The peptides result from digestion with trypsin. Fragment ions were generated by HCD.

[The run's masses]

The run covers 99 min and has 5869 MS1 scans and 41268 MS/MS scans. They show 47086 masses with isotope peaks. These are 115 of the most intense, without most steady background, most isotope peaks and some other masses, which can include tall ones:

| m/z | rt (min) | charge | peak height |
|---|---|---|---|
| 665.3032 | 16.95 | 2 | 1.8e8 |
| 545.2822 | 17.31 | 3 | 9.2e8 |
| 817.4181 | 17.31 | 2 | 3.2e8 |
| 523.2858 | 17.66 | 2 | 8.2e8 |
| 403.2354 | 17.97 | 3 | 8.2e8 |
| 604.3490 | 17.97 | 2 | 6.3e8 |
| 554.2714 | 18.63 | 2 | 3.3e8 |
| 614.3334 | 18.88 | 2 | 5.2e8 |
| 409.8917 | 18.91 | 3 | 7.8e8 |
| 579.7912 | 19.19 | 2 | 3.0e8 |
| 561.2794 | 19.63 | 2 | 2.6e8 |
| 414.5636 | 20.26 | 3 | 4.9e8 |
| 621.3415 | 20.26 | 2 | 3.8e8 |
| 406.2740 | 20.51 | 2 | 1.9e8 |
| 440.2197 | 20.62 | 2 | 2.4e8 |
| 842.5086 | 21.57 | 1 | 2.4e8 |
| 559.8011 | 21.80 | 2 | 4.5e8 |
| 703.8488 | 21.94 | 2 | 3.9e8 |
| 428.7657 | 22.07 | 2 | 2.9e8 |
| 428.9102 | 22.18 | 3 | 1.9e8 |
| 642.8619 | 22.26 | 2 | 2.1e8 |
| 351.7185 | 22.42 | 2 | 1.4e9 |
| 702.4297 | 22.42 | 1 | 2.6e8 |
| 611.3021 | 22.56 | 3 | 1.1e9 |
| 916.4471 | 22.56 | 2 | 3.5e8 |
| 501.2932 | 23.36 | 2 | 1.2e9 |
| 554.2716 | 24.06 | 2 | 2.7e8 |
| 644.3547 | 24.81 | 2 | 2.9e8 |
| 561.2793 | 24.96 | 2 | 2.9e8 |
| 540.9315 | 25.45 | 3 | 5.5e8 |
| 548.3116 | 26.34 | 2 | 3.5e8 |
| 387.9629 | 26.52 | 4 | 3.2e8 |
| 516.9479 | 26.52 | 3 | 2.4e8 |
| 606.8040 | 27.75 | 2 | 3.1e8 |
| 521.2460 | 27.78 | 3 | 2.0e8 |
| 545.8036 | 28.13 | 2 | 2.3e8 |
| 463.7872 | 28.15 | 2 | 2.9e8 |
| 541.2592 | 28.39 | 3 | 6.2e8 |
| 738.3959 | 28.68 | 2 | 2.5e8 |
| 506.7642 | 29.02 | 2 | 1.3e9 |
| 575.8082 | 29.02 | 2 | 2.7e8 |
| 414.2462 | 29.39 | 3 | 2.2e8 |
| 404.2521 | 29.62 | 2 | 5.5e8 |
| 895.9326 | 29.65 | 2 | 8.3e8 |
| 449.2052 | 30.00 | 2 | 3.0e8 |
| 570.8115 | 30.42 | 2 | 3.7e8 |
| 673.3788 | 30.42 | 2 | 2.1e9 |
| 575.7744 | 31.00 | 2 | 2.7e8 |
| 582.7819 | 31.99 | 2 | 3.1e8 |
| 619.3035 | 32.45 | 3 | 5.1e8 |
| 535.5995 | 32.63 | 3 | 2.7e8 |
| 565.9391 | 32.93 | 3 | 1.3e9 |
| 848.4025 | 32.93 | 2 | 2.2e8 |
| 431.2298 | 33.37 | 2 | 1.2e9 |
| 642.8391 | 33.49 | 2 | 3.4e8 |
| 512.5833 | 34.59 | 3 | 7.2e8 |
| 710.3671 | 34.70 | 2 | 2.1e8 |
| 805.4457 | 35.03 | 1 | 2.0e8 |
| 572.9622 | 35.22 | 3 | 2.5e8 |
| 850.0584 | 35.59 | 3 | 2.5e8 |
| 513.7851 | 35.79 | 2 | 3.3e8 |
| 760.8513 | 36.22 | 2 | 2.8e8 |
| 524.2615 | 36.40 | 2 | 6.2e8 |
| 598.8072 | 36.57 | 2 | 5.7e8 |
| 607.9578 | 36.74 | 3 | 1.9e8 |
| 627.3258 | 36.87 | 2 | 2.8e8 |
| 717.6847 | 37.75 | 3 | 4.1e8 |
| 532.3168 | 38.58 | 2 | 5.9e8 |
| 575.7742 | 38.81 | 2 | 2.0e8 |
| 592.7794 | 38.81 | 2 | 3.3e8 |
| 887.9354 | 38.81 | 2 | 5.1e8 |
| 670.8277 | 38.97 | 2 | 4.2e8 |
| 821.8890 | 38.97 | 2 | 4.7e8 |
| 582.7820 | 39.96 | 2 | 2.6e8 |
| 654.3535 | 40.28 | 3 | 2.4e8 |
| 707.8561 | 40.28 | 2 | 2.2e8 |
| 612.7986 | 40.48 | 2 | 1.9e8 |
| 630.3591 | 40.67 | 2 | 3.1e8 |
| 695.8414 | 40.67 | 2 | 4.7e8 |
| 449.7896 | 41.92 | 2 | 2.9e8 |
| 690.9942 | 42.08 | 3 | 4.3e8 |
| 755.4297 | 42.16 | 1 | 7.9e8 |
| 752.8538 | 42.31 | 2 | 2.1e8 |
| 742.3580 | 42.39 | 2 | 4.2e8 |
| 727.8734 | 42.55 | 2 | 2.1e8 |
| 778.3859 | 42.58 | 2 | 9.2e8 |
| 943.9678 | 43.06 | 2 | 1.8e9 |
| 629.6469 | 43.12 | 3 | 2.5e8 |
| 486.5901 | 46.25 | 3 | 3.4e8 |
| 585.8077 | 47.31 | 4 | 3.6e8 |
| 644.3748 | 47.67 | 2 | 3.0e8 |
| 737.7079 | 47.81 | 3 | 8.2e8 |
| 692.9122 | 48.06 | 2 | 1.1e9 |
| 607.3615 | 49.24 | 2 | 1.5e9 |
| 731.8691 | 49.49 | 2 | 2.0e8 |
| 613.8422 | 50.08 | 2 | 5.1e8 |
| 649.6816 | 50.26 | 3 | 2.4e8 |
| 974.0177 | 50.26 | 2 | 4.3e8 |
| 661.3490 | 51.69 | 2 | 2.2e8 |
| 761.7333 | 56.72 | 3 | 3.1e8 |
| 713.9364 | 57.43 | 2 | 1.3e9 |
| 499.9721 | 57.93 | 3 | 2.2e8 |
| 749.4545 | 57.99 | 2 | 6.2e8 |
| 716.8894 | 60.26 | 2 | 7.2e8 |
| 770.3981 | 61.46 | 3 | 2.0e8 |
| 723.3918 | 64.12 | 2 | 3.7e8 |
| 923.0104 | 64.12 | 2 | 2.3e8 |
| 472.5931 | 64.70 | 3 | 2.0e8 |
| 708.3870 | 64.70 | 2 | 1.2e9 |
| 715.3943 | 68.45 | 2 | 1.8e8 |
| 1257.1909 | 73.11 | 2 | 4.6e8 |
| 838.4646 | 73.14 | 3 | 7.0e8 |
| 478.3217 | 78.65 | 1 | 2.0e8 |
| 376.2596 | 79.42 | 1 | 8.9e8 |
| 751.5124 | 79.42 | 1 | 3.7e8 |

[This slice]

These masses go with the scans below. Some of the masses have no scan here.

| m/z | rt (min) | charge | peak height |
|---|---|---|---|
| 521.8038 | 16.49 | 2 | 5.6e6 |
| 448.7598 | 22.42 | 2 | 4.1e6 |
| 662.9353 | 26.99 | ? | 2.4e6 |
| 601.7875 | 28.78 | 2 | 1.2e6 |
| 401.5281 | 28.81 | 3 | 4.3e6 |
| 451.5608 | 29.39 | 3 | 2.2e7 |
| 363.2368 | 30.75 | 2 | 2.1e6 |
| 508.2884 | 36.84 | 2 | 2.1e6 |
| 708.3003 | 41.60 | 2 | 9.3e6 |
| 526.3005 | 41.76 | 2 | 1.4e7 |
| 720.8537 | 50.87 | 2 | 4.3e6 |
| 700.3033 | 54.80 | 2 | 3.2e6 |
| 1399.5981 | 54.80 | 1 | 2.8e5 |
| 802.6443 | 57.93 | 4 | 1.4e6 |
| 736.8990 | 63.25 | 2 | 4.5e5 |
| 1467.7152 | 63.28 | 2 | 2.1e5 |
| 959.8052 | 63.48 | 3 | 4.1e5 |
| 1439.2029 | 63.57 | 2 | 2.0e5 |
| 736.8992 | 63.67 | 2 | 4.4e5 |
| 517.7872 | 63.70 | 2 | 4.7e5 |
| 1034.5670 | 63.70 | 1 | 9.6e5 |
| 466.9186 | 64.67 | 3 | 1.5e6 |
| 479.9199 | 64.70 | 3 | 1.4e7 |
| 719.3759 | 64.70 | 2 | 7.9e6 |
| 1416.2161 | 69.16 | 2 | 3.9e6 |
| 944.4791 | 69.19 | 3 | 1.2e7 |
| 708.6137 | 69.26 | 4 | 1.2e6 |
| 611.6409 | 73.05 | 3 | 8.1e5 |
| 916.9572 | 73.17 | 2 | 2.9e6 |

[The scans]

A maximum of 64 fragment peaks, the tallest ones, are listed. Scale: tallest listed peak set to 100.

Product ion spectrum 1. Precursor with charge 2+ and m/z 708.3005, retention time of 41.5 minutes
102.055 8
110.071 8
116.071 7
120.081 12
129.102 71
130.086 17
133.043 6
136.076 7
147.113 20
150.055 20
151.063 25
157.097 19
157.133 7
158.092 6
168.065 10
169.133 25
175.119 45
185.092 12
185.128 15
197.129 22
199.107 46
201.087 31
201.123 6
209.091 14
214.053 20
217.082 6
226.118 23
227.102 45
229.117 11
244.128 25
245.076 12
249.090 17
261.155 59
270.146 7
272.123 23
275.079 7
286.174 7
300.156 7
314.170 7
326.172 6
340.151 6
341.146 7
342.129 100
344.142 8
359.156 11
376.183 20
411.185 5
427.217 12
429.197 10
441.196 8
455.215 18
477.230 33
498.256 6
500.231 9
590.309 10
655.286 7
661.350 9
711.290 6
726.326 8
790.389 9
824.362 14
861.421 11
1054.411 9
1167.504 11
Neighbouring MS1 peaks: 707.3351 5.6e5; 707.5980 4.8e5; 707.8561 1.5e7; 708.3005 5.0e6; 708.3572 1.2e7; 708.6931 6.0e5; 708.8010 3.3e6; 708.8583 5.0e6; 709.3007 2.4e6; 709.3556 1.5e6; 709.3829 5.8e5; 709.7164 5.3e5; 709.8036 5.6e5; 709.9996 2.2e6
Leading candidate: TM[Oxidation]LDDLC[Carbamidomethyl]NFDR (confidence 0.90)
Peaks accounted for: y1 (175.12), y5 (711.29), y6 (824.36), y8 (1054.41), y9 (1167.50), b2 (249.09), y1-NH3 (158.09), b2-CH4SO (185.09), immonium F (120.08), immonium C(cam) (133.04)
Apparently also in the isolation window: VPEDLAEAITDNK, charge 2, m/z 707.86; its peaks: y1 (147.11), b2 (197.13), y2 (261.16), b3 (326.17), y3 (376.18), b4 (441.20), y4 (477.23), y5 (590.31), y6 (661.35), y7 (790.39)

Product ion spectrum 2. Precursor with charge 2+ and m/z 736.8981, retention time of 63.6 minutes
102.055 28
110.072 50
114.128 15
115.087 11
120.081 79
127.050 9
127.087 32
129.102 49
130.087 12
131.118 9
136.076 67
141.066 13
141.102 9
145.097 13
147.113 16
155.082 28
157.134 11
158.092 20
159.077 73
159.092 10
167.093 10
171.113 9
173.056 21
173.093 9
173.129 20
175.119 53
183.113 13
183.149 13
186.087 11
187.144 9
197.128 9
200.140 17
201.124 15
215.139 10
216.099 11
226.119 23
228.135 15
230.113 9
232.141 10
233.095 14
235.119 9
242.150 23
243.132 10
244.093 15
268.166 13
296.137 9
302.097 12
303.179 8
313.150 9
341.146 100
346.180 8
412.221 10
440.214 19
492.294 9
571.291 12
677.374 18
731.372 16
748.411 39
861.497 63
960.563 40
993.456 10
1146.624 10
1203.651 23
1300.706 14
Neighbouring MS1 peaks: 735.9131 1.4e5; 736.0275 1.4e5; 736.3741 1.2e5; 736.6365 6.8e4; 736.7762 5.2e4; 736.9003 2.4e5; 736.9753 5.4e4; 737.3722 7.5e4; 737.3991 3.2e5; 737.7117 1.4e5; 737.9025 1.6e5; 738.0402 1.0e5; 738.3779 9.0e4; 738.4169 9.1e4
Leading candidate: ATPGE[Carbamidomethyl]VLANAFGLR (confidence 0.90)
Peaks accounted for: y1 (175.12), y4 (492.29), y6 (677.37), y7 (748.41), y8 (861.50), y9 (960.56), y10 (1146.62), y11 (1203.65), y12 (1300.71), b2 (173.09), y1-NH3 (158.09), b2-H2O (155.08), a2 (145.10), a3 (242.15), internal-PGE[Carbamidomethyl] (341.15), internal-PGE[Carbamidomethyl]V (440.21), immonium F (120.08)

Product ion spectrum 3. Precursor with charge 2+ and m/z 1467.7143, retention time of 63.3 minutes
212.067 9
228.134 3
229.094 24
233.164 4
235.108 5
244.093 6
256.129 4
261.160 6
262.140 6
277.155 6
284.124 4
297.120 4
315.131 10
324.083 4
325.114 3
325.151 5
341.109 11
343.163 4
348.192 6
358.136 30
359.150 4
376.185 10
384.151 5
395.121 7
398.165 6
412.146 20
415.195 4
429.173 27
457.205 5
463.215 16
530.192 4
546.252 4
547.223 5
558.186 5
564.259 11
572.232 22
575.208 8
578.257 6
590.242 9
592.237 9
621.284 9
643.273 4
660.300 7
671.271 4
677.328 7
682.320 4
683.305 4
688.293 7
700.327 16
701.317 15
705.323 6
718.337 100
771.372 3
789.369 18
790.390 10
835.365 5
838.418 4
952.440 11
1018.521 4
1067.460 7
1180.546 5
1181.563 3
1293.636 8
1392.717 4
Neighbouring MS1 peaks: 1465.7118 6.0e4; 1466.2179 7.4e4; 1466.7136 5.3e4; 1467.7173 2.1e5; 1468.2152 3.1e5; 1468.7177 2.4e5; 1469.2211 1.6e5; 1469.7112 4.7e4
Leading candidate: NNEAYLFINDK[Carbamidomethyl]YVLLDYAPGTSNDK (confidence 0.60); alternatively NNEAYLFIND[Carbamidomethyl]KYVLLDYAPGTSNDK (confidence 0.10)
Localization is not certain.
Fragments explained for the leading candidate: y2 (262.14), y3 (376.19), y4 (463.22), y5 (564.26), y6 (621.28), y7 (718.34), y8 (789.37), y9 (952.44), y10 (1067.46), y11 (1180.55), y12 (1293.64), y13 (1392.72), b2 (229.09), b3 (358.14), b4 (429.17), b5 (592.24), b6 (705.32), y5-H2O (546.25), y7-H2O (700.33), y7-NH3 (701.32), y8-H2O (771.37), b2-NH3 (212.07), b3-NH3 (341.11), b4-NH3 (412.15), b5-NH3 (575.21), b6-NH3 (688.29), b7-NH3 (835.37), a6 (677.33), internal-IN (228.13), internal-LF-CO (233.16), internal-AY (235.11), internal-NE (244.09), internal-PGT (256.13), internal-LF (261.16), internal-YL (277.16), internal-NEA-H2O (297.12), internal-NEA (315.13), internal-IND (343.16), internal-AYL (348.19), internal-NDK[Carbamidomethyl] (415.20), internal-PGTSN (457.21), internal-PGTSND (572.23), internal-NDK[Carbamidomethyl]Y (578.26)

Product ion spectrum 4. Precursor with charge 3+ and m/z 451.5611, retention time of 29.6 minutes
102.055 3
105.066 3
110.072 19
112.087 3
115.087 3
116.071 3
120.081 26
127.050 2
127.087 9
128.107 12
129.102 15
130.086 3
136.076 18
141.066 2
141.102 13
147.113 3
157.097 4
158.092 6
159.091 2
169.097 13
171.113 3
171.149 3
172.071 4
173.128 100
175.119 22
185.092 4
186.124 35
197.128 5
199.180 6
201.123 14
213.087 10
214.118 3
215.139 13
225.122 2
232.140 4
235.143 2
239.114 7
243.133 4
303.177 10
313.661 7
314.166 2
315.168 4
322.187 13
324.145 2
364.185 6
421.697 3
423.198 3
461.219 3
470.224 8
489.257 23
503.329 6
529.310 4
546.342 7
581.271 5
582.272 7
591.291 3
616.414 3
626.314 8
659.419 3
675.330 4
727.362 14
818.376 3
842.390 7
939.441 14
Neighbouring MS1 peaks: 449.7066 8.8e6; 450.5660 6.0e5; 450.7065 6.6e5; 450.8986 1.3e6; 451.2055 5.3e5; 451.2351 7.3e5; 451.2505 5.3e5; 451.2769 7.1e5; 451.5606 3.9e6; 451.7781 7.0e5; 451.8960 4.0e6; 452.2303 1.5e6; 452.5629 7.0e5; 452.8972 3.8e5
Leading candidate: SINVPDTHWAGR (confidence 0.99)
Peaks accounted for: y1 (175.12), y2 (232.14), y3 (303.18), y4 (489.26), y5²⁺ (313.66), y6²⁺ (364.19), y7 (842.39), y7²⁺ (421.70), y8 (939.44), y8²⁺ (470.22), b2 (201.12), b3 (315.17), b6 (626.31), b7 (727.36), y1-NH3 (158.09), y8-H2O²⁺ (461.22), b11-NH3²⁺ (581.27), a2 (173.13), internal-PD-CO (185.09), internal-NV-CO (186.12), internal-VP (197.13), internal-PD (213.09), internal-NV (214.12), internal-TH (239.11), internal-HW (324.15), immonium H (110.07), immonium R-NH3 (112.09), immonium W (159.09)

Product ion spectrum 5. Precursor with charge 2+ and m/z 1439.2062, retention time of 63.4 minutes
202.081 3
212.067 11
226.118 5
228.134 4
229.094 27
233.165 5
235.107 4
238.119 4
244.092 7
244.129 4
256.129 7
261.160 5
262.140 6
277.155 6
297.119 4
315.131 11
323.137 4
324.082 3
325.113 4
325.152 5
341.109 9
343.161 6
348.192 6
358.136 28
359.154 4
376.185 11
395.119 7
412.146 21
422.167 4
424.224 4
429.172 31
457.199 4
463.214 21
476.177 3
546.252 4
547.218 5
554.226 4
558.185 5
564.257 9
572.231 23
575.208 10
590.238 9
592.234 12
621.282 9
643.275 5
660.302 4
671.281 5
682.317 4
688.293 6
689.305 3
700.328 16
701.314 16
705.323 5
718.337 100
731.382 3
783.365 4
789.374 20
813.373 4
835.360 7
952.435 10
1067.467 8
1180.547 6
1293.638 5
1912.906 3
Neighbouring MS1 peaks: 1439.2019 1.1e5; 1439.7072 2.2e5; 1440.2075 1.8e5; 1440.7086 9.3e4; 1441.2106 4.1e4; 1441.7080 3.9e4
Leading candidate: NNEAYLFINDKYVLLDYAPGTSNDK (confidence 0.99)
Peaks accounted for: y2 (262.14), y3 (376.19), y4 (463.21), y5 (564.26), y6 (621.28), y7 (718.34), y8 (789.37), y9 (952.44), y10 (1067.47), y11 (1180.55), y12 (1293.64), y17 (1912.91), b2 (229.09), b3 (358.14), b4 (429.17), b5 (592.23), b6 (705.32), y2-H2O (244.13), y3-NH3 (359.15), y5-H2O (546.25), y7-H2O (700.33), y7-NH3 (701.31), b2-NH3 (212.07), b3-NH3 (341.11), b4-NH3 (412.15), b5-NH3 (575.21), b6-NH3 (688.29), b7-NH3 (835.36), internal-SN (202.08), internal-APG (226.12), internal-IN (228.13), internal-LF-CO (233.17), internal-AY (235.11), internal-PGT-H2O (238.12), internal-NE (244.09), internal-PGT (256.13), internal-LF (261.16), internal-YL (277.16), internal-NEA-H2O (297.12), internal-NEA (315.13), internal-IND (343.16), internal-AYL (348.19), internal-YLF (424.22), internal-PGTSND (572.23)

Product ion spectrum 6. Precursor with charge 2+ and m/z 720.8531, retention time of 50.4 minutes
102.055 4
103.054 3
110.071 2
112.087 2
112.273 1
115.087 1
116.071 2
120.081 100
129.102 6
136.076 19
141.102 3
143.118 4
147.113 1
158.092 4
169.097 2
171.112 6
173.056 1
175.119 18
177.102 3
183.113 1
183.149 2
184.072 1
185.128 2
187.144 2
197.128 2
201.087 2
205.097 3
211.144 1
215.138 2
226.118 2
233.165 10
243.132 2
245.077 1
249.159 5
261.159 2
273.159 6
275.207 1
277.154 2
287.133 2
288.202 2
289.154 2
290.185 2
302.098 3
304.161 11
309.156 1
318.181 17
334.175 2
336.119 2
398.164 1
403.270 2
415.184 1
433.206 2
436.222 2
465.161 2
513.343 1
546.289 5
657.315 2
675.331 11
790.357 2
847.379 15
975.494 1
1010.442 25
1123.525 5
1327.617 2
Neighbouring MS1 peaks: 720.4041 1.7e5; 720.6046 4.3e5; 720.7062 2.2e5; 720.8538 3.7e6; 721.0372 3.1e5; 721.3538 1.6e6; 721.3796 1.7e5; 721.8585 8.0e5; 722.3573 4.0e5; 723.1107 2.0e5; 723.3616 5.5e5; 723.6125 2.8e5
Leading candidate: LGFIYGDELEER (confidence 0.99)
Peaks accounted for: y1 (175.12), y2 (304.16), y3 (433.21), y4 (546.29), y5 (675.33), y6 (790.36), y7 (847.38), y8 (1010.44), y9 (1123.53), y11 (1327.62), b2 (171.11), b3 (318.18), y1-NH3 (158.09), y2-NH3 (287.13), y5-H2O (657.32), y7-H2O²⁺ (415.18), a2 (143.12), a3 (290.19), internal-GD (173.06), internal-GF-CO (177.10), internal-GF (205.10), internal-EL-CO (215.14), internal-FI-CO (233.17), internal-EL (243.13), internal-DE (245.08), internal-IY-CO (249.16), internal-FI (261.16), internal-IY (277.15), internal-GDE (302.10), internal-IYG (334.18), internal-YGD (336.12), internal-YGDE (465.16), immonium E (102.06), immonium R-NH3 (112.09), immonium F (120.08), immonium Y (136.08)

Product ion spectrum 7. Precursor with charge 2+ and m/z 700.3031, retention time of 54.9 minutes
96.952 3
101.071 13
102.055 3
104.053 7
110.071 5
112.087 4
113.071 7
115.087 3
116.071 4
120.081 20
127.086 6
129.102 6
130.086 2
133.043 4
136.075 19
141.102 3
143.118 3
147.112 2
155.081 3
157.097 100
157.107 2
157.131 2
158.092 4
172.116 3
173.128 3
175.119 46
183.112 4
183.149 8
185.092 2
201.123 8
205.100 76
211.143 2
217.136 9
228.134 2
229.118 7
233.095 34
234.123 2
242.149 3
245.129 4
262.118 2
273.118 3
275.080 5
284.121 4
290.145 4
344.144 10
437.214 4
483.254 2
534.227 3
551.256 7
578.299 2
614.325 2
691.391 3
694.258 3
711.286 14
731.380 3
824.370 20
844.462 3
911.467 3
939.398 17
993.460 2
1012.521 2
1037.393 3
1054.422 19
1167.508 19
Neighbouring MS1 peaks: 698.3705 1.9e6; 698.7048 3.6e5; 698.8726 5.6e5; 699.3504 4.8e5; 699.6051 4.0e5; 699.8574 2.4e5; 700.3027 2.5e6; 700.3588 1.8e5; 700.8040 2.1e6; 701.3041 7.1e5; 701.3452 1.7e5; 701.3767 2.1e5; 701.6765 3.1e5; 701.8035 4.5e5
Relative to scan 1, the neutral mass is about 15.99 Da lighter. Recurring here: scan 1's y1, y5, y6, y8 and y9. Shifted by that mass: that scan's b2 to 233.10.
Leading candidate: TMLDDLC[Carbamidomethyl]NFDR (confidence 0.99)
Peaks accounted for: y1 (175.12), y2 (290.15), y3 (437.21), y4 (551.26), y5 (711.29), y6 (824.37), y7 (939.40), y8 (1054.42), y9 (1167.51), b2 (233.10), y1-H2O (157.11), y1-NH3 (158.09), y2-NH3 (273.12), y4-NH3 (534.23), y5-NH3 (694.26), y8-NH3 (1037.39), a2 (205.10), internal-LD-CO (201.12), internal-LD (229.12), internal-NF-CO (234.12), internal-NF (262.12), internal-C[Carbamidomethyl]N (275.08), internal-LDD (344.14), immonium M (104.05), immonium R-NH3 (112.09), immonium F (120.08), immonium C(cam) (133.04)

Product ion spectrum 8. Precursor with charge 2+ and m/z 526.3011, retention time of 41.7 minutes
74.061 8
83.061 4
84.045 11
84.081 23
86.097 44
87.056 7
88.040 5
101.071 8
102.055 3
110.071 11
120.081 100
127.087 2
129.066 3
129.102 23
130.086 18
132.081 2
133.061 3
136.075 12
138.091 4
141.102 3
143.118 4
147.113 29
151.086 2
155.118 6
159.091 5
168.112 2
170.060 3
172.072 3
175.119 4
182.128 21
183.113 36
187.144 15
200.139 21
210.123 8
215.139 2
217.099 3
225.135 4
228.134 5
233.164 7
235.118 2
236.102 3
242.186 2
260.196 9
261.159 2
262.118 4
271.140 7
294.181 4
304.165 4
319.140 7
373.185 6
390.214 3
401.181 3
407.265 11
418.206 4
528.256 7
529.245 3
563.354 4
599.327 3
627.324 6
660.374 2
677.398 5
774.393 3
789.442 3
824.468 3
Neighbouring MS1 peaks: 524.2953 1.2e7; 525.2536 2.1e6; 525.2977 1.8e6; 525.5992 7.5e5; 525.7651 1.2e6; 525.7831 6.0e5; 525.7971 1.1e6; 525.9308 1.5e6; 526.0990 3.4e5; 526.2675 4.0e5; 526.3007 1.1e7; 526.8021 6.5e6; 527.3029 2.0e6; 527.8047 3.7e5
Leading candidate: QVFNGVFLK (confidence 0.99)
Peaks accounted for: y1 (147.11), y2 (260.20), y3 (407.27), y5 (563.35), y6 (677.40), y7 (824.47), b2 (228.13), y1-H2O (129.10), y1-NH3 (130.09), y2-H2O (242.19), y6-NH3 (660.37), b2-H2O (210.12), b5-H2O (528.26), b5-NH3 (529.25), b6-H2O (627.32), b7-H2O (774.39), a1 (101.07), a2 (200.14), internal-NG (172.07), internal-FL-CO (233.16), internal-FL (261.16), internal-FN (262.12), internal-NGV (271.14), internal-GVF (304.17), internal-FNG (319.14), internal-VFNG (418.21), immonium Q-NH3 (84.05), immonium K-NH3 (84.08), immonium L/I (86.10), immonium N (87.06), immonium F (120.08)

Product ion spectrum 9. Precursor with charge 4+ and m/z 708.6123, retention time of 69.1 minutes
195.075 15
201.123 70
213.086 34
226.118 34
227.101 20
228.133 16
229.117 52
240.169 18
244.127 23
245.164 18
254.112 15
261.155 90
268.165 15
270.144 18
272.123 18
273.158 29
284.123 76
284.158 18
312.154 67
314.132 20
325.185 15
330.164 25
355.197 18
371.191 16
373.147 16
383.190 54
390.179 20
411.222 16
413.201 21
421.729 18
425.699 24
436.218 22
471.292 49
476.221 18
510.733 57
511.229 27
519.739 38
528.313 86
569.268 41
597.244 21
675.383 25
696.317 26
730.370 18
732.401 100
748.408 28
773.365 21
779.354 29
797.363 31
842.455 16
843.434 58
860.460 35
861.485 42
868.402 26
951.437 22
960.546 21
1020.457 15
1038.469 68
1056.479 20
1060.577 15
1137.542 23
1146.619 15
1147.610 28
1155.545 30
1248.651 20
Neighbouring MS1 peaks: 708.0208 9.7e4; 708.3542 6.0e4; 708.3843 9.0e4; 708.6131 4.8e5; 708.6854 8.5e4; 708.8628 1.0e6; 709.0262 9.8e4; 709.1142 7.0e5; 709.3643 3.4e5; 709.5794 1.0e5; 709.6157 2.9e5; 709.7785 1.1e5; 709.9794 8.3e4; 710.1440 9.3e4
Leading candidate: VPGEPTDTATSVVETVTSTVQGFGPINK (confidence 0.99)
Peaks accounted for: y2 (261.16), y4 (471.29), y5 (528.31), y6 (675.38), y7 (732.40), y8 (860.46), y10 (1060.58), y11 (1147.61), y12 (1248.65), b4 (383.19), b7 (696.32), b8 (797.36), b9 (868.40), b11 (1056.48), b12 (1155.55), y2-NH3 (244.13), y8-NH3 (843.43), b8-H2O (779.35), b10-H2O (951.44), b11-H2O (1038.47), b12-H2O (1137.54), a4 (355.20), internal-TV (201.12), internal-EP (227.10), internal-VQ (228.13), internal-VE (229.12), internal-GPI (268.17), internal-PGE (284.12), internal-VET-H2O (312.15), internal-PTD (314.13), internal-PIN (325.19), internal-VET (330.16)

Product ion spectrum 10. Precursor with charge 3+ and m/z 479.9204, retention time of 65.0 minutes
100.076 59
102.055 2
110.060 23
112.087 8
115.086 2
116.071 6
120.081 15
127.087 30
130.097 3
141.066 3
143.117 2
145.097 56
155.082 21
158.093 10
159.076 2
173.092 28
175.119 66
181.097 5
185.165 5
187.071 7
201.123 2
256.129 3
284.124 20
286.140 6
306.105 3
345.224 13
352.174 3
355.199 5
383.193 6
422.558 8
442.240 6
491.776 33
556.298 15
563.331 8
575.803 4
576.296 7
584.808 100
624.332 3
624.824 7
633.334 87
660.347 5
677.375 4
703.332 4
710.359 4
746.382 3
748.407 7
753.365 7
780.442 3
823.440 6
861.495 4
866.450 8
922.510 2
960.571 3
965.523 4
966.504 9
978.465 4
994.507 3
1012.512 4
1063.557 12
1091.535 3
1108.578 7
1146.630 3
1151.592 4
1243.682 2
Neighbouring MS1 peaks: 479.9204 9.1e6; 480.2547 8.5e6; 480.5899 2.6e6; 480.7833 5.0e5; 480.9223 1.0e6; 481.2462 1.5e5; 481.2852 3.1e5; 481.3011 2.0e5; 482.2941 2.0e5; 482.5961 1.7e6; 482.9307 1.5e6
Relative to scan 2, the neutral mass is about 35.04 Da lighter. Recurring here: that scan's b2, y1, y6, y7, y8 and y9.
Leading candidate: ATPGEVLANAFGLR + a sodium ion in place of a proton (+21.982 Da) (site open) (confidence 0.90)
Peaks accounted for: y1 (175.12), y3 (345.22), y5 (563.33), y6 (677.38), y7 (748.41), y8 (861.50), y9 (960.57), y10²⁺ (556.30), y11²⁺ (584.81), y12²⁺ (633.33), y12³⁺ (422.56), b2 (173.09), y1-NH3 (158.09), y6-NH3 (660.35), y11-NH3 (1151.59), y11-H2O²⁺ (575.80), y11-NH3²⁺ (576.30), y12-H2O²⁺ (624.33), y12-NH3²⁺ (624.82), b2-H2O (155.08), a2 (145.10), internal-TPG (256.13), internal-PGE[Cation:Na] (306.11), immonium R-NH3 (112.09), immonium F (120.08)

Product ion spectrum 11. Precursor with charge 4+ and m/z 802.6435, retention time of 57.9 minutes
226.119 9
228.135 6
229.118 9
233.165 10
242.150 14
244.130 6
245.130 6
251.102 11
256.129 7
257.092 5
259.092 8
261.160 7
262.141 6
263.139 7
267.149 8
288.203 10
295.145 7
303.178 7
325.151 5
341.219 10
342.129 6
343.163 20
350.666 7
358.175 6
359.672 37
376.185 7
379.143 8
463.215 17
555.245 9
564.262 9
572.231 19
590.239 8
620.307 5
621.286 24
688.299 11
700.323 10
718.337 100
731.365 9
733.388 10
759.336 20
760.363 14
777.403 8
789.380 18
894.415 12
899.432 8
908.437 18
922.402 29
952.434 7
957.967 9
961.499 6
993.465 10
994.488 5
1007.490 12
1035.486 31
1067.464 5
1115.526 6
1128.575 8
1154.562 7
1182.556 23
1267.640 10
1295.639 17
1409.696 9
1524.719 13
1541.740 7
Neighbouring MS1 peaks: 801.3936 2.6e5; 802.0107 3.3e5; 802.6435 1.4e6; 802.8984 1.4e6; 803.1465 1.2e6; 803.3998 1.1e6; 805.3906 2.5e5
Against scan 5, this peptide measures about 330.15 Da heavier. Recurring here: scan 5's y3, y4, y5, y6, y7, y8, y9 and y10. Moved by the same mass: that scan's b3 to 688.30 (b6 here), b4 to 759.34 (b7 here), b5 to 922.40 (b8 here), b6 to 1035.49 (b9 here).
Leading candidate: SSRNNEAYLFINDKYVLLDYAPGTSNDK (confidence 0.99)
Peaks accounted for: y2 (262.14), y3 (376.19), y4 (463.22), y5 (564.26), y6 (621.29), y7 (718.34), y7²⁺ (359.67), y8 (789.38), y9 (952.43), y10 (1067.46), b6 (688.30), b7 (759.34), b8 (922.40), b9 (1035.49), b10 (1182.56), b11 (1295.64), b12 (1409.70), b13 (1524.72), b15²⁺ (908.44), b16²⁺ (957.97), b19²⁺ (1128.58), y2-H2O (244.13), y3-H2O (358.18), y7-H2O (700.32), y7-H2O²⁺ (350.67), b15-H2O²⁺ (899.43), a3 (303.18), a9 (1007.49), a10 (1154.56), a11 (1267.64), internal-APG (226.12), internal-IN (228.14), internal-LD (229.12), internal-LF-CO (233.17), internal-PGT (256.13), internal-LF (261.16), internal-YV (263.14), internal-IND (343.16), internal-PGTSND (572.23)

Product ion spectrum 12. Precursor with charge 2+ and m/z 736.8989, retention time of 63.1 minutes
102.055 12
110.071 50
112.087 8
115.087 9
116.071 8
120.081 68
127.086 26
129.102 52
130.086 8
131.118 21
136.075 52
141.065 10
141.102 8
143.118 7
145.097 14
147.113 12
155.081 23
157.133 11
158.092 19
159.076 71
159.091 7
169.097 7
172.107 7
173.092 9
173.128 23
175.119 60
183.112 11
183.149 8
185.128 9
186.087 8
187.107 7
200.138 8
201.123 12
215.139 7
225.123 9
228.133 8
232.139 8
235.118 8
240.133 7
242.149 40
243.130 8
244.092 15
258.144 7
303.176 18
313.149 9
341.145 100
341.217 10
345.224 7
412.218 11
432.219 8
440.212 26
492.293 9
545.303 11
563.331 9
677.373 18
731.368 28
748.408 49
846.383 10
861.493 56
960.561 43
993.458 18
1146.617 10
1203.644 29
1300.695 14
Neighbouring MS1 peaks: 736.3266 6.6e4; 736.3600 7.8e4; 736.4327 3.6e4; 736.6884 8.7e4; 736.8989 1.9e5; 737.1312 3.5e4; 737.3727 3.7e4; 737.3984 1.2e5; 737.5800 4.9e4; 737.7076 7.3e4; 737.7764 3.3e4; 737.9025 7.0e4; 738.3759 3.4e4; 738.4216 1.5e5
Same precursor as scan 2 and at about the same time. The peaks in common include that scan's y4, y6, y7, y8, y9, y10, y11 and y12.
Leading candidate: ATPGE[Carbamidomethyl]VLANAFGLR (confidence 0.75)
Peaks accounted for: y1 (175.12), y3 (345.22), y4 (492.29), y5 (563.33), y6 (677.37), y7 (748.41), y8 (861.49), y9 (960.56), y10 (1146.62), y11 (1203.64), y12 (1300.70), b2 (173.09), y1-NH3 (158.09), b2-H2O (155.08), a2 (145.10), a3 (242.15), internal-PGE[Carbamidomethyl] (341.15), internal-PGE[Carbamidomethyl]V (440.21), immonium R-NH3 (112.09), immonium F (120.08)

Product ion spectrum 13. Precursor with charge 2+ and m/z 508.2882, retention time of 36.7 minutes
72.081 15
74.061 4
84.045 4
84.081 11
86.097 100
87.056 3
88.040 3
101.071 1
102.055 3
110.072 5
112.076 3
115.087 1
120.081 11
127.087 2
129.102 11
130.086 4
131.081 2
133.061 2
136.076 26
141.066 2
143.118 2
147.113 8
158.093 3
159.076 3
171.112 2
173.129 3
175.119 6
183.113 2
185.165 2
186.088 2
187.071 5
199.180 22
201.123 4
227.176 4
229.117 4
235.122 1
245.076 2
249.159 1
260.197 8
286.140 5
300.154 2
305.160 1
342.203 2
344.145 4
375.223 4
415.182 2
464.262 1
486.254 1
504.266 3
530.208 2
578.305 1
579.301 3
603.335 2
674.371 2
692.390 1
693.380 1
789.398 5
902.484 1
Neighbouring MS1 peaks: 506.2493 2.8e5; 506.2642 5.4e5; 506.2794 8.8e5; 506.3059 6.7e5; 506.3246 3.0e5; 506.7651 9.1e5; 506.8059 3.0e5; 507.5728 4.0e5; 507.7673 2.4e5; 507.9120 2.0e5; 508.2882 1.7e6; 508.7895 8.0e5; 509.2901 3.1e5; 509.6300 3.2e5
Leading candidate: LLDAVEDLK (confidence 0.99)
Peaks accounted for: y1 (147.11), y2 (260.20), y3 (375.22), y4 (504.27), y5 (603.34), y6 (674.37), y7 (789.40), y8 (902.48), b2 (227.18), b3 (342.20), y1-H2O (129.10), y1-NH3 (130.09), y4-H2O (486.25), a2 (199.18), internal-AV-CO (143.12), internal-DA-CO (159.08), internal-AV (171.11), internal-DA (187.07), internal-LD-CO (201.12), internal-LD (229.12), internal-ED (245.08), internal-DAV (286.14), internal-LDA (300.15), internal-VED (344.15), internal-DAVE (415.18), immonium V (72.08), immonium E-H2O (84.05), immonium K-NH3 (84.08), immonium L/I (86.10), immonium D (88.04), immonium E (102.06)

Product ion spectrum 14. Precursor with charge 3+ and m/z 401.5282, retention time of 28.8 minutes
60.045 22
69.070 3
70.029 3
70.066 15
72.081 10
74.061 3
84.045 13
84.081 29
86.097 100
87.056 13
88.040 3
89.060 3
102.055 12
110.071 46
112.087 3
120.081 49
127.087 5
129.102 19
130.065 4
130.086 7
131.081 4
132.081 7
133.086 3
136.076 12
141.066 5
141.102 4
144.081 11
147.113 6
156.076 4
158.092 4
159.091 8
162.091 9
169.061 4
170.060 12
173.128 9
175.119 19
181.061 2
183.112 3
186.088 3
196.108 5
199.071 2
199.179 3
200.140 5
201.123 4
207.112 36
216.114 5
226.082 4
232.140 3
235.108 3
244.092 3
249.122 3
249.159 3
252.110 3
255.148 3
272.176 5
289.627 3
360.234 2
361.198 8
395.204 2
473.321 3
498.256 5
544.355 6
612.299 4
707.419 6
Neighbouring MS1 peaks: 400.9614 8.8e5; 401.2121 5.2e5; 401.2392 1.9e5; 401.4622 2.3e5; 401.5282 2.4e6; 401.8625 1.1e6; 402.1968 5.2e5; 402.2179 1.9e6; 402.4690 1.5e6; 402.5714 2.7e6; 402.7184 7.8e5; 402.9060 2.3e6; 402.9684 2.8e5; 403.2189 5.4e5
Leading candidate: SFENLNHWR (confidence 0.95)
Peaks accounted for: y1 (175.12), y2 (361.20), y3 (498.26), y4 (612.30), b2 (235.11), y1-NH3 (158.09), a1 (60.05), a2 (207.11), internal-EN-H2O (226.08), internal-EN (244.09), internal-NH (252.11), immonium E-H2O (84.05), immonium L/I (86.10), immonium N (87.06), immonium E (102.06), immonium H (110.07), immonium R-NH3 (112.09), immonium F (120.08), immonium W (159.09)

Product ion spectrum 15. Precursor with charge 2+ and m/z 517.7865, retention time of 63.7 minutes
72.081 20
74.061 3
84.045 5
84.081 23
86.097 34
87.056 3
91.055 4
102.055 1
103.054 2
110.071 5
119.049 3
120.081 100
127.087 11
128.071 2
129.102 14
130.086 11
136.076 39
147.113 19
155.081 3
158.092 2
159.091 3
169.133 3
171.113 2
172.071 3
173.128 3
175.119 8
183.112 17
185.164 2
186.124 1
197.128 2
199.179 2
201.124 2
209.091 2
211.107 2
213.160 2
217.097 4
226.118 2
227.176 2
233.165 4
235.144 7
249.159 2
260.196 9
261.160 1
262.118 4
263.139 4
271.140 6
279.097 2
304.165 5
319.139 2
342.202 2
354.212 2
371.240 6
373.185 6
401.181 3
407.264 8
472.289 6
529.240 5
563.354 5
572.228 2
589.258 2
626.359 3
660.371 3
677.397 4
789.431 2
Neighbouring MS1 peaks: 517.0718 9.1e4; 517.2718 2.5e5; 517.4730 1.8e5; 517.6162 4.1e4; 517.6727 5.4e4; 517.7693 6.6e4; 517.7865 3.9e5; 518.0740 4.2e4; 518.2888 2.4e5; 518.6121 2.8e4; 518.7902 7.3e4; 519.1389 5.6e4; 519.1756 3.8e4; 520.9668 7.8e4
Compared with scan 8, the neutral mass is about 17.03 Da lighter. Shared peaks include that scan's y1, y2, y3, y5 and y6. Moved by the same mass: scan 8's b2 to 211.11.
Leading candidate: [Gln->pyro-Glu]-QVFNGVFLK (confidence 0.99)
Peaks accounted for: y1 (147.11), y2 (260.20), y3 (407.26), y5 (563.35), y6 (677.40), b2 (211.11), b5 (529.24), y1-H2O (129.10), y1-NH3 (130.09), y6-NH3 (660.37), a1 (84.05), a2 (183.11), internal-NG (172.07), internal-FL-CO (233.17), internal-FL (261.16), internal-FN (262.12), internal-NGV (271.14), internal-GVF (304.17), internal-FNG (319.14), immonium V (72.08), immonium K-NH3 (84.08), immonium L/I (86.10), immonium N (87.06), immonium F (120.08)

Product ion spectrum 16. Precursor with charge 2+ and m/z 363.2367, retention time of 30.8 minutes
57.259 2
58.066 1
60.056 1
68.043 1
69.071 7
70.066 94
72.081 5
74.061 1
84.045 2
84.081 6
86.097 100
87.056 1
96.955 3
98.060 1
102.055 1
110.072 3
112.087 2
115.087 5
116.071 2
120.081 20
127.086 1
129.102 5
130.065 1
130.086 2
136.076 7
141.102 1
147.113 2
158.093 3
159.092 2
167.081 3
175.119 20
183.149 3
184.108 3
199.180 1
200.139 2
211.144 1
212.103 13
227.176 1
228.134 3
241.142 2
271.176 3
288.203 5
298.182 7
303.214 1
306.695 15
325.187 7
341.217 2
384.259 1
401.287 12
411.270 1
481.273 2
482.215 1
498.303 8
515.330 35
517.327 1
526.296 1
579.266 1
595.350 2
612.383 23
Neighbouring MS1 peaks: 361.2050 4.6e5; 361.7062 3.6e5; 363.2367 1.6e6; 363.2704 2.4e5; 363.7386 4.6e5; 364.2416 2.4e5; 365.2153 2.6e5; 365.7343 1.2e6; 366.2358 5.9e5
Leading candidate: IPGAVLR (confidence 0.80); alternatively LPIGAVR (confidence 0.05)
More than one peptide fits the precursor and some of the fragments.
Fragments explained for the leading candidate: y1 (175.12), y2 (288.20), y5 (515.33), y6 (612.38), y6²⁺ (306.70), b2 (211.14), y1-NH3 (158.09), y2-NH3 (271.18), y5-NH3 (498.30), y6-NH3 (595.35), y6-NH3²⁺ (298.18), a2 (183.15), internal-GAV (228.13), internal-PGAV (325.19), internal-GAVL (341.22), immonium P (70.07), immonium V (72.08), immonium L/I (86.10), immonium R-NH3 (112.09)

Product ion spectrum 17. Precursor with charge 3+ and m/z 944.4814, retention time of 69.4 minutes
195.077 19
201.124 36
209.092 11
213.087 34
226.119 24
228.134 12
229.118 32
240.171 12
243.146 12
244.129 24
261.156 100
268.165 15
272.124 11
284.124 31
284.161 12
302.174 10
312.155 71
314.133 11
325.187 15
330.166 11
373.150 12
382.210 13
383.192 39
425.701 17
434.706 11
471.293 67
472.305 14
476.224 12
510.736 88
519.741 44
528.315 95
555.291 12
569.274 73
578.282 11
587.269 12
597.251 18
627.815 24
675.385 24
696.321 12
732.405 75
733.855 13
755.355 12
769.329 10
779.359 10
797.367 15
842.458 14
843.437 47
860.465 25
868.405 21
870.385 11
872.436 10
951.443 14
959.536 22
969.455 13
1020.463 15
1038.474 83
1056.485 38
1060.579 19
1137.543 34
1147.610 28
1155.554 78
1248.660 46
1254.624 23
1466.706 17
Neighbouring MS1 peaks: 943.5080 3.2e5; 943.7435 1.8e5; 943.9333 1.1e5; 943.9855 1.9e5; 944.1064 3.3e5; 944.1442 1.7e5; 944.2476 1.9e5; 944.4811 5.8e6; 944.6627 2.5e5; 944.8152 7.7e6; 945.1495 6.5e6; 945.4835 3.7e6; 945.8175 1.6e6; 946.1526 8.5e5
Same neutral mass as scan 9, at another charge and at about the same time. Recurring here: that scan's y4, y5, y6, y7, y8, y10, y11 and y12.
Leading candidate: VPGEPTDTATSVVETVTSTVQGFGPINK (confidence 0.90); alternatively PVGEPTDTATSVVETVTSTVQGFGPINK (confidence 0.10)
The peaks leave doubt about the order of one residue pair.
Fragments explained for the leading candidate: y2 (261.16), y4 (471.29), y5 (528.32), y6 (675.39), y7 (732.41), y8 (860.47), y9 (959.54), y10 (1060.58), y11 (1147.61), y12 (1248.66), b4 (383.19), b7 (696.32), b8 (797.37), b9 (868.41), b10 (969.46), b11 (1056.49), b12 (1155.55), b13 (1254.62), y2-H2O (243.15), y2-NH3 (244.13), y8-NH3 (843.44), b8-H2O (779.36), b10-H2O (951.44), b11-H2O (1038.47), b12-H2O (1137.54), b15-H2O (1466.71), internal-TV (201.12), internal-VQ (228.13), internal-VE (229.12), internal-GPI (268.17), internal-PGE (284.12), internal-TVT-H2O (284.16), internal-TVT (302.17), internal-VET-H2O (312.16), internal-PTD (314.13), internal-PIN (325.19), internal-VET (330.17), internal-GPIN (382.21), internal-PTDTAT (587.27), internal-PGEPTD (597.25)

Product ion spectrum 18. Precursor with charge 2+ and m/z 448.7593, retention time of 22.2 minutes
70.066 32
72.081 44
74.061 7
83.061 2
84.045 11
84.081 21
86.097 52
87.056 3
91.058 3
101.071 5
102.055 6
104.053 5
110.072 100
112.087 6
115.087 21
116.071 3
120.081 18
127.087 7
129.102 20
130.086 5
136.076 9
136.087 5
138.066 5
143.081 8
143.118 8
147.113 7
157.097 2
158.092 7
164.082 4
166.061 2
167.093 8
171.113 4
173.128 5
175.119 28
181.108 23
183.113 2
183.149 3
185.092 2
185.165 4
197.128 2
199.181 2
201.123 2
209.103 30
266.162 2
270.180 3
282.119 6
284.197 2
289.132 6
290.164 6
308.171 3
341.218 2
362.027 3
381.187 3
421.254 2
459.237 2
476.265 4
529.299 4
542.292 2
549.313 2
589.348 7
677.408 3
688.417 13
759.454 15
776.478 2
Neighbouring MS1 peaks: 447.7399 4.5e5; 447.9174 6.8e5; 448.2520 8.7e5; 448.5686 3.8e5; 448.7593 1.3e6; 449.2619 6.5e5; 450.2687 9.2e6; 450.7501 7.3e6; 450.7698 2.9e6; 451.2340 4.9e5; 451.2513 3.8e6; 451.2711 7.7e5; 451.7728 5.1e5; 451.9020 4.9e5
Leading candidate: HAVIGLMR (confidence 0.75); alternatively HAVLGLMR (confidence 0.25)
Mass alone cannot separate the I and L versions.
Fragments explained for the leading candidate: y1 (175.12), y4 (476.27), y5 (589.35), y6 (688.42), y7 (759.45), b2 (209.10), b3 (308.17), b4 (421.25), y1-NH3 (158.09), y2-NH3 (289.13), y4-NH3 (459.24), b3-H2O (290.16), a2 (181.11), internal-AV-CO (143.12), internal-AV (171.11), internal-VIG (270.18), internal-AVI (284.20), internal-AVIG (341.22), immonium V (72.08), immonium L/I (86.10), immonium M (104.05), immonium H (110.07), immonium R-NH3 (112.09)

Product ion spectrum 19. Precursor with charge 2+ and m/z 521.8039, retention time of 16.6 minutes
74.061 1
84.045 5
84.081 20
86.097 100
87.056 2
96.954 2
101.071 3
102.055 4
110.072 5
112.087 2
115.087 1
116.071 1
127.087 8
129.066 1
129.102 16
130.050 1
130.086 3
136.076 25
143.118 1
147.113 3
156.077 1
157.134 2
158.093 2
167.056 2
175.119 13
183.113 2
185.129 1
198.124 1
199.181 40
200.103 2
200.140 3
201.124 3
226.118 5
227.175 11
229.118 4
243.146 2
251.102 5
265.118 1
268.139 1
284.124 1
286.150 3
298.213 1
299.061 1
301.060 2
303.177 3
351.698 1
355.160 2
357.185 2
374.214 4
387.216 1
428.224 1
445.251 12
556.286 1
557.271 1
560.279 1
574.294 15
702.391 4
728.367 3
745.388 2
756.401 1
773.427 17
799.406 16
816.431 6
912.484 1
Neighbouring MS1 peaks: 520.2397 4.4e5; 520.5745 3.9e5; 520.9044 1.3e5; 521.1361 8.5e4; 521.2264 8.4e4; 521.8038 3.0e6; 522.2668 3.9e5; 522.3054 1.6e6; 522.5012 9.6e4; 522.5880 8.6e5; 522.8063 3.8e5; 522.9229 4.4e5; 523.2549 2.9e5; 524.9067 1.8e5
Leading candidate: LLAK[Carbamyl]EAAQR (confidence 0.40); alternatively LIAK[Carbamyl]EAAQR (confidence 0.40); alternatively [Carbamyl]-LLAKEAAQR (confidence 0.05)
Fragments explained for the leading candidate: y1 (175.12), y2 (303.18), y3 (374.21), y4 (445.25), y5 (574.29), y6 (745.39), y7 (816.43), b2 (227.18), b3 (298.21), y1-NH3 (158.09), y2-NH3 (286.15), y3-NH3 (357.19), y4-NH3 (428.22), y5-H2O (556.29), y5-NH3 (557.27), y6-NH3 (728.37), y7-NH3 (799.41), y8-NH3 (912.48), a2 (199.18), internal-LA-CO (157.13), internal-LA (185.13), internal-AQ (200.10), internal-AK[Carbamyl] (243.15), immonium E-H2O (84.05), immonium L/I (86.10), immonium Q (101.07), immonium E (102.06), immonium R-NH3 (112.09)

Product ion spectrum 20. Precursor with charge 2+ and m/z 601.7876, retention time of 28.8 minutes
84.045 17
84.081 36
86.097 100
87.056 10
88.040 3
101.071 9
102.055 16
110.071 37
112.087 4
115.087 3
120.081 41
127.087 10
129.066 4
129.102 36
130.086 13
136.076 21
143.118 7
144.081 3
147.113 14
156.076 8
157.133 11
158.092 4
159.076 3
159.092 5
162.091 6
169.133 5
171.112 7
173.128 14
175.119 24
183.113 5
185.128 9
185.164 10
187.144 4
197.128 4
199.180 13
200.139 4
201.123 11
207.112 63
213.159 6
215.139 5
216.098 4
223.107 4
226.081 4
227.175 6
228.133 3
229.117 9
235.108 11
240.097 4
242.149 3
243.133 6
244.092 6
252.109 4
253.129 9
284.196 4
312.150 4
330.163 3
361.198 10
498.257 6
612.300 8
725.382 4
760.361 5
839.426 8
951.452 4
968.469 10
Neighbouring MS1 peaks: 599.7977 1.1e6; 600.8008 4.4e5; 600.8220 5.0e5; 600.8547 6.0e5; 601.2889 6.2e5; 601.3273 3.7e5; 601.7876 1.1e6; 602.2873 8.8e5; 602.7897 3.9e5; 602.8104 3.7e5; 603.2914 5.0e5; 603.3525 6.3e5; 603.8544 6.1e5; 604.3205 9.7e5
The same neutral mass as scan 14, at another charge and at about the same time. Recurring here: that scan's b2, y1, y2, y3 and y4.
Leading candidate: SFENLNHWR (confidence 0.99)
Peaks accounted for: y1 (175.12), y2 (361.20), y3 (498.26), y4 (612.30), y5 (725.38), y6 (839.43), y7 (968.47), b2 (235.11), y1-NH3 (158.09), a2 (207.11), internal-NL-CO (200.14), internal-EN-CO (216.10), internal-EN-H2O (226.08), internal-NL (228.13), internal-EN (244.09), internal-NH (252.11), immonium E-H2O (84.05), immonium L/I (86.10), immonium N (87.06), immonium E (102.06), immonium H (110.07), immonium R-NH3 (112.09), immonium F (120.08), immonium W (159.09)

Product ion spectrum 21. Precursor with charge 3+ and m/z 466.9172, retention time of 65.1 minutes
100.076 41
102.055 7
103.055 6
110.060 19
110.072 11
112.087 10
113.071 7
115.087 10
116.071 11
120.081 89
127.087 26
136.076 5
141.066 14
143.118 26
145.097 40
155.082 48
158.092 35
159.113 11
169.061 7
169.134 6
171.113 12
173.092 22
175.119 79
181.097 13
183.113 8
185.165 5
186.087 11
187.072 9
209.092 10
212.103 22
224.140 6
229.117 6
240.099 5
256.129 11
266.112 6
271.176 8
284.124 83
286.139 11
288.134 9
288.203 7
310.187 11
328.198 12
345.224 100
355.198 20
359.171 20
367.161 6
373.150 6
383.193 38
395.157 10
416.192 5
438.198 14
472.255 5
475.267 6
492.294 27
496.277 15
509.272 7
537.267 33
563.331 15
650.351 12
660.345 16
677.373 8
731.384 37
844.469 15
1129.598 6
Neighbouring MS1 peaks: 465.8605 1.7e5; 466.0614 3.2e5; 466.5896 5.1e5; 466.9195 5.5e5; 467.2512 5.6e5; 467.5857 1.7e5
Against scan 2, the neutral mass is about 74.05 Da lighter. The peaks in common include scan 2's b2, y1 and y4. Moved by the same mass: that scan's y11 to 1129.60.
Leading candidate: ATPGEVLAN[Ammonia-loss]AFGLR (confidence 0.70)
Peaks accounted for: y1 (175.12), y2 (288.20), y3 (345.22), y4 (492.29), y5 (563.33), y6 (660.35), y7 (731.38), y8 (844.47), y11 (1129.60), b2 (173.09), y1-NH3 (158.09), y2-NH3 (271.18), y3-NH3 (328.20), y4-NH3 (475.27), b2-H2O (155.08), b5-H2O (438.20), b6-H2O (537.27), b7-H2O (650.35), a2 (145.10), internal-AN[Ammonia-loss]-CO (141.07), internal-GL-CO (143.12), internal-AN[Ammonia-loss] (169.06), internal-GL (171.11), internal-GE (187.07), internal-EV (229.12), internal-AN[Ammonia-loss]A (240.10), internal-TPG (256.13), internal-PGE-H2O (266.11), internal-PGE (284.12), internal-GEV (286.14), internal-N[Ammonia-loss]AFG (373.15), internal-PGEV (383.19), internal-PGEVL (496.28), immonium E (102.06), immonium R-NH3 (112.09), immonium F (120.08)

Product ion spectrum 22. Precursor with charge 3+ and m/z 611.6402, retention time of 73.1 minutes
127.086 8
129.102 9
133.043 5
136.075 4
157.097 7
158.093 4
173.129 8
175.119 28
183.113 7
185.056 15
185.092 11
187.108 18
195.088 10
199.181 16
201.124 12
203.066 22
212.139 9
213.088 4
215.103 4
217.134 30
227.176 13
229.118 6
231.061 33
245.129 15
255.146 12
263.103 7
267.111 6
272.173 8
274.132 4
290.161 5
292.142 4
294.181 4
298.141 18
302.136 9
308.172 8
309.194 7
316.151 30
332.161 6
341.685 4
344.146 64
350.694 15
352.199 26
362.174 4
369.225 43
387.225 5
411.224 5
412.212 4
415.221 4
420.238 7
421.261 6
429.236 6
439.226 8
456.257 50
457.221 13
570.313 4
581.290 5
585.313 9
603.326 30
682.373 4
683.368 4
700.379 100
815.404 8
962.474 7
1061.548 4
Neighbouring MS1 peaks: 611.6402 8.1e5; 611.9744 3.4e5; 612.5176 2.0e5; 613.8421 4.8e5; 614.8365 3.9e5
Leading candidate: DDLLLSDVFDPFSPPR (confidence 0.99)
Peaks accounted for: y1 (175.12), y2 (272.17), y3 (369.23), y4 (456.26), y5 (603.33), y6 (700.38), y6²⁺ (350.69), y7 (815.40), y8 (962.47), y9 (1061.55), b2 (231.06), b3 (344.15), b5 (570.31), y1-NH3 (158.09), y2-NH3 (255.15), y3-NH3 (352.20), y5-H2O (585.31), y6-H2O (682.37), y6-H2O²⁺ (341.69), a2 (203.07), a3 (316.15), internal-SP-CO (157.10), internal-LS-CO (173.13), internal-LS-H2O (183.11), internal-SP (185.09), internal-DV-CO (187.11), internal-LL-CO (199.18), internal-LS (201.12), internal-DP (213.09), internal-DV (215.10), internal-PF-CO (217.13), internal-LL (227.18), internal-DL (229.12), internal-PF (245.13), internal-FD (263.10), internal-SDV (302.14), internal-PFS (332.16), internal-DVF (362.17), internal-LSDV (415.22), internal-LLSD (429.24)

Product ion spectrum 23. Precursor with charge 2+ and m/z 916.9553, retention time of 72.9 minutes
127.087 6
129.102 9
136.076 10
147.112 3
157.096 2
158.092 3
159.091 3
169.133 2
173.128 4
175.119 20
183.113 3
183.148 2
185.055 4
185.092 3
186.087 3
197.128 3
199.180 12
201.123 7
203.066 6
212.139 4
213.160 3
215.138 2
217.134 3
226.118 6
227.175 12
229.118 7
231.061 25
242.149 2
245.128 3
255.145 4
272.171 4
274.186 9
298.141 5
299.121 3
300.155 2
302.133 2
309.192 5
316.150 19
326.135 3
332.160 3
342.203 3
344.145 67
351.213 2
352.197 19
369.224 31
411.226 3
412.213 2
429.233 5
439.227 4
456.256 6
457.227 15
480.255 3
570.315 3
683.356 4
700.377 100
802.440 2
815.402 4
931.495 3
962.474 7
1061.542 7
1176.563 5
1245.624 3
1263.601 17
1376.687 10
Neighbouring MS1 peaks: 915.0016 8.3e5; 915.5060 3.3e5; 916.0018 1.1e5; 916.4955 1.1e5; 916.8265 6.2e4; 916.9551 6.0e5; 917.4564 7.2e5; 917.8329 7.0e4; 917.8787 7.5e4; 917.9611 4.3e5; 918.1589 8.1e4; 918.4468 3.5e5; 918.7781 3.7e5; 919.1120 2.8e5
Same neutral mass as scan 22, at another charge and at about the same time. Shared peaks include that scan's y1, y2, y3, y4, y6, y7, y8 and y9.
Leading candidate: DDLLLSDVFDPFSPPR (confidence 0.99)
Peaks accounted for: y1 (175.12), y2 (272.17), y3 (369.22), y4 (456.26), y6 (700.38), y7 (815.40), y8 (962.47), y9 (1061.54), y10 (1176.56), y11 (1263.60), y12 (1376.69), b2 (231.06), b3 (344.15), b4 (457.23), b5 (570.32), y1-NH3 (158.09), y2-NH3 (255.15), y3-H2O (351.21), y3-NH3 (352.20), y6-NH3 (683.36), b3-H2O (326.14), a2 (203.07), a3 (316.15), a4 (429.23), internal-SP-CO (157.10), internal-LS-CO (173.13), internal-LS-H2O (183.11), internal-SP (185.09), internal-LL-CO (199.18), internal-LS (201.12), internal-PF-CO (217.13), internal-LL (227.18), internal-DL (229.12), internal-PF (245.13), internal-SDV (302.13), internal-PFS (332.16), internal-DLL (342.20)

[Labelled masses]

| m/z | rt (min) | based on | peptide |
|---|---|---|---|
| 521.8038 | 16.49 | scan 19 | LLAK[Carbamyl]EAAQR (site uncertain) |
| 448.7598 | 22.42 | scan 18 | HAVIGLMR (I or L uncertain) |
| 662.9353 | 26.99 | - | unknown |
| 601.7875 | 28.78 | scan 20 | SFENLNHWR |
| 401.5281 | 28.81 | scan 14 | SFENLNHWR |
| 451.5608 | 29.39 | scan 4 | SINVPDTHWAGR |
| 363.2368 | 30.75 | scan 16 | IPGAVLR (uncertain) |
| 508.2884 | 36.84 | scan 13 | LLDAVEDLK |
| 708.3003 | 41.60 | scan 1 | TM[Oxidation]LDDLC[Carbamidomethyl]NFDR |
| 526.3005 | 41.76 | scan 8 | QVFNGVFLK |
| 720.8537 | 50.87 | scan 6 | LGFIYGDELEER |
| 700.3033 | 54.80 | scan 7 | TMLDDLC[Carbamidomethyl]NFDR |
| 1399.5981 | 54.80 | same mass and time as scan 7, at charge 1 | TMLDDLC[Carbamidomethyl]NFDR |
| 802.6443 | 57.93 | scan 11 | SSRNNEAYLFINDKYVLLDYAPGTSNDK |
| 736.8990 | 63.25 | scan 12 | ATPGE[Carbamidomethyl]VLANAFGLR (uncertain) |
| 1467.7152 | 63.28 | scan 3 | NNEAYLFINDK[Carbamidomethyl]YVLLDYAPGTSNDK (uncertain) |
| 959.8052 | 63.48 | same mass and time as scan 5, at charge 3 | NNEAYLFINDKYVLLDYAPGTSNDK |
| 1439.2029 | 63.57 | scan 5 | NNEAYLFINDKYVLLDYAPGTSNDK |
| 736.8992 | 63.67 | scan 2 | ATPGE[Carbamidomethyl]VLANAFGLR |
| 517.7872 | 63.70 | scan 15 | [Gln->pyro-Glu]-QVFNGVFLK |
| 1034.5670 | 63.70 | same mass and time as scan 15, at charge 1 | [Gln->pyro-Glu]-QVFNGVFLK |
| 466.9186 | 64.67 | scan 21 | ATPGEVLAN[Ammonia-loss]AFGLR (uncertain) |
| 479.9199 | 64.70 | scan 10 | ATPGEVLANAFGLR plus a sodium ion in place of a proton (+21.982 Da), site not determined |
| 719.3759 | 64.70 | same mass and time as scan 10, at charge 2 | ATPGEVLANAFGLR and a sodium ion in place of a proton (+21.982 Da), position not fixed by the fragments |
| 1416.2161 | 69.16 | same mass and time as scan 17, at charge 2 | VPGEPTDTATSVVETVTSTVQGFGPINK |
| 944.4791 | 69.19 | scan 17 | VPGEPTDTATSVVETVTSTVQGFGPINK |
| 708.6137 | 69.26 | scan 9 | VPGEPTDTATSVVETVTSTVQGFGPINK |
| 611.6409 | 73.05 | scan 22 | DDLLLSDVFDPFSPPR |
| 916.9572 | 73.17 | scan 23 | DDLLLSDVFDPFSPPR |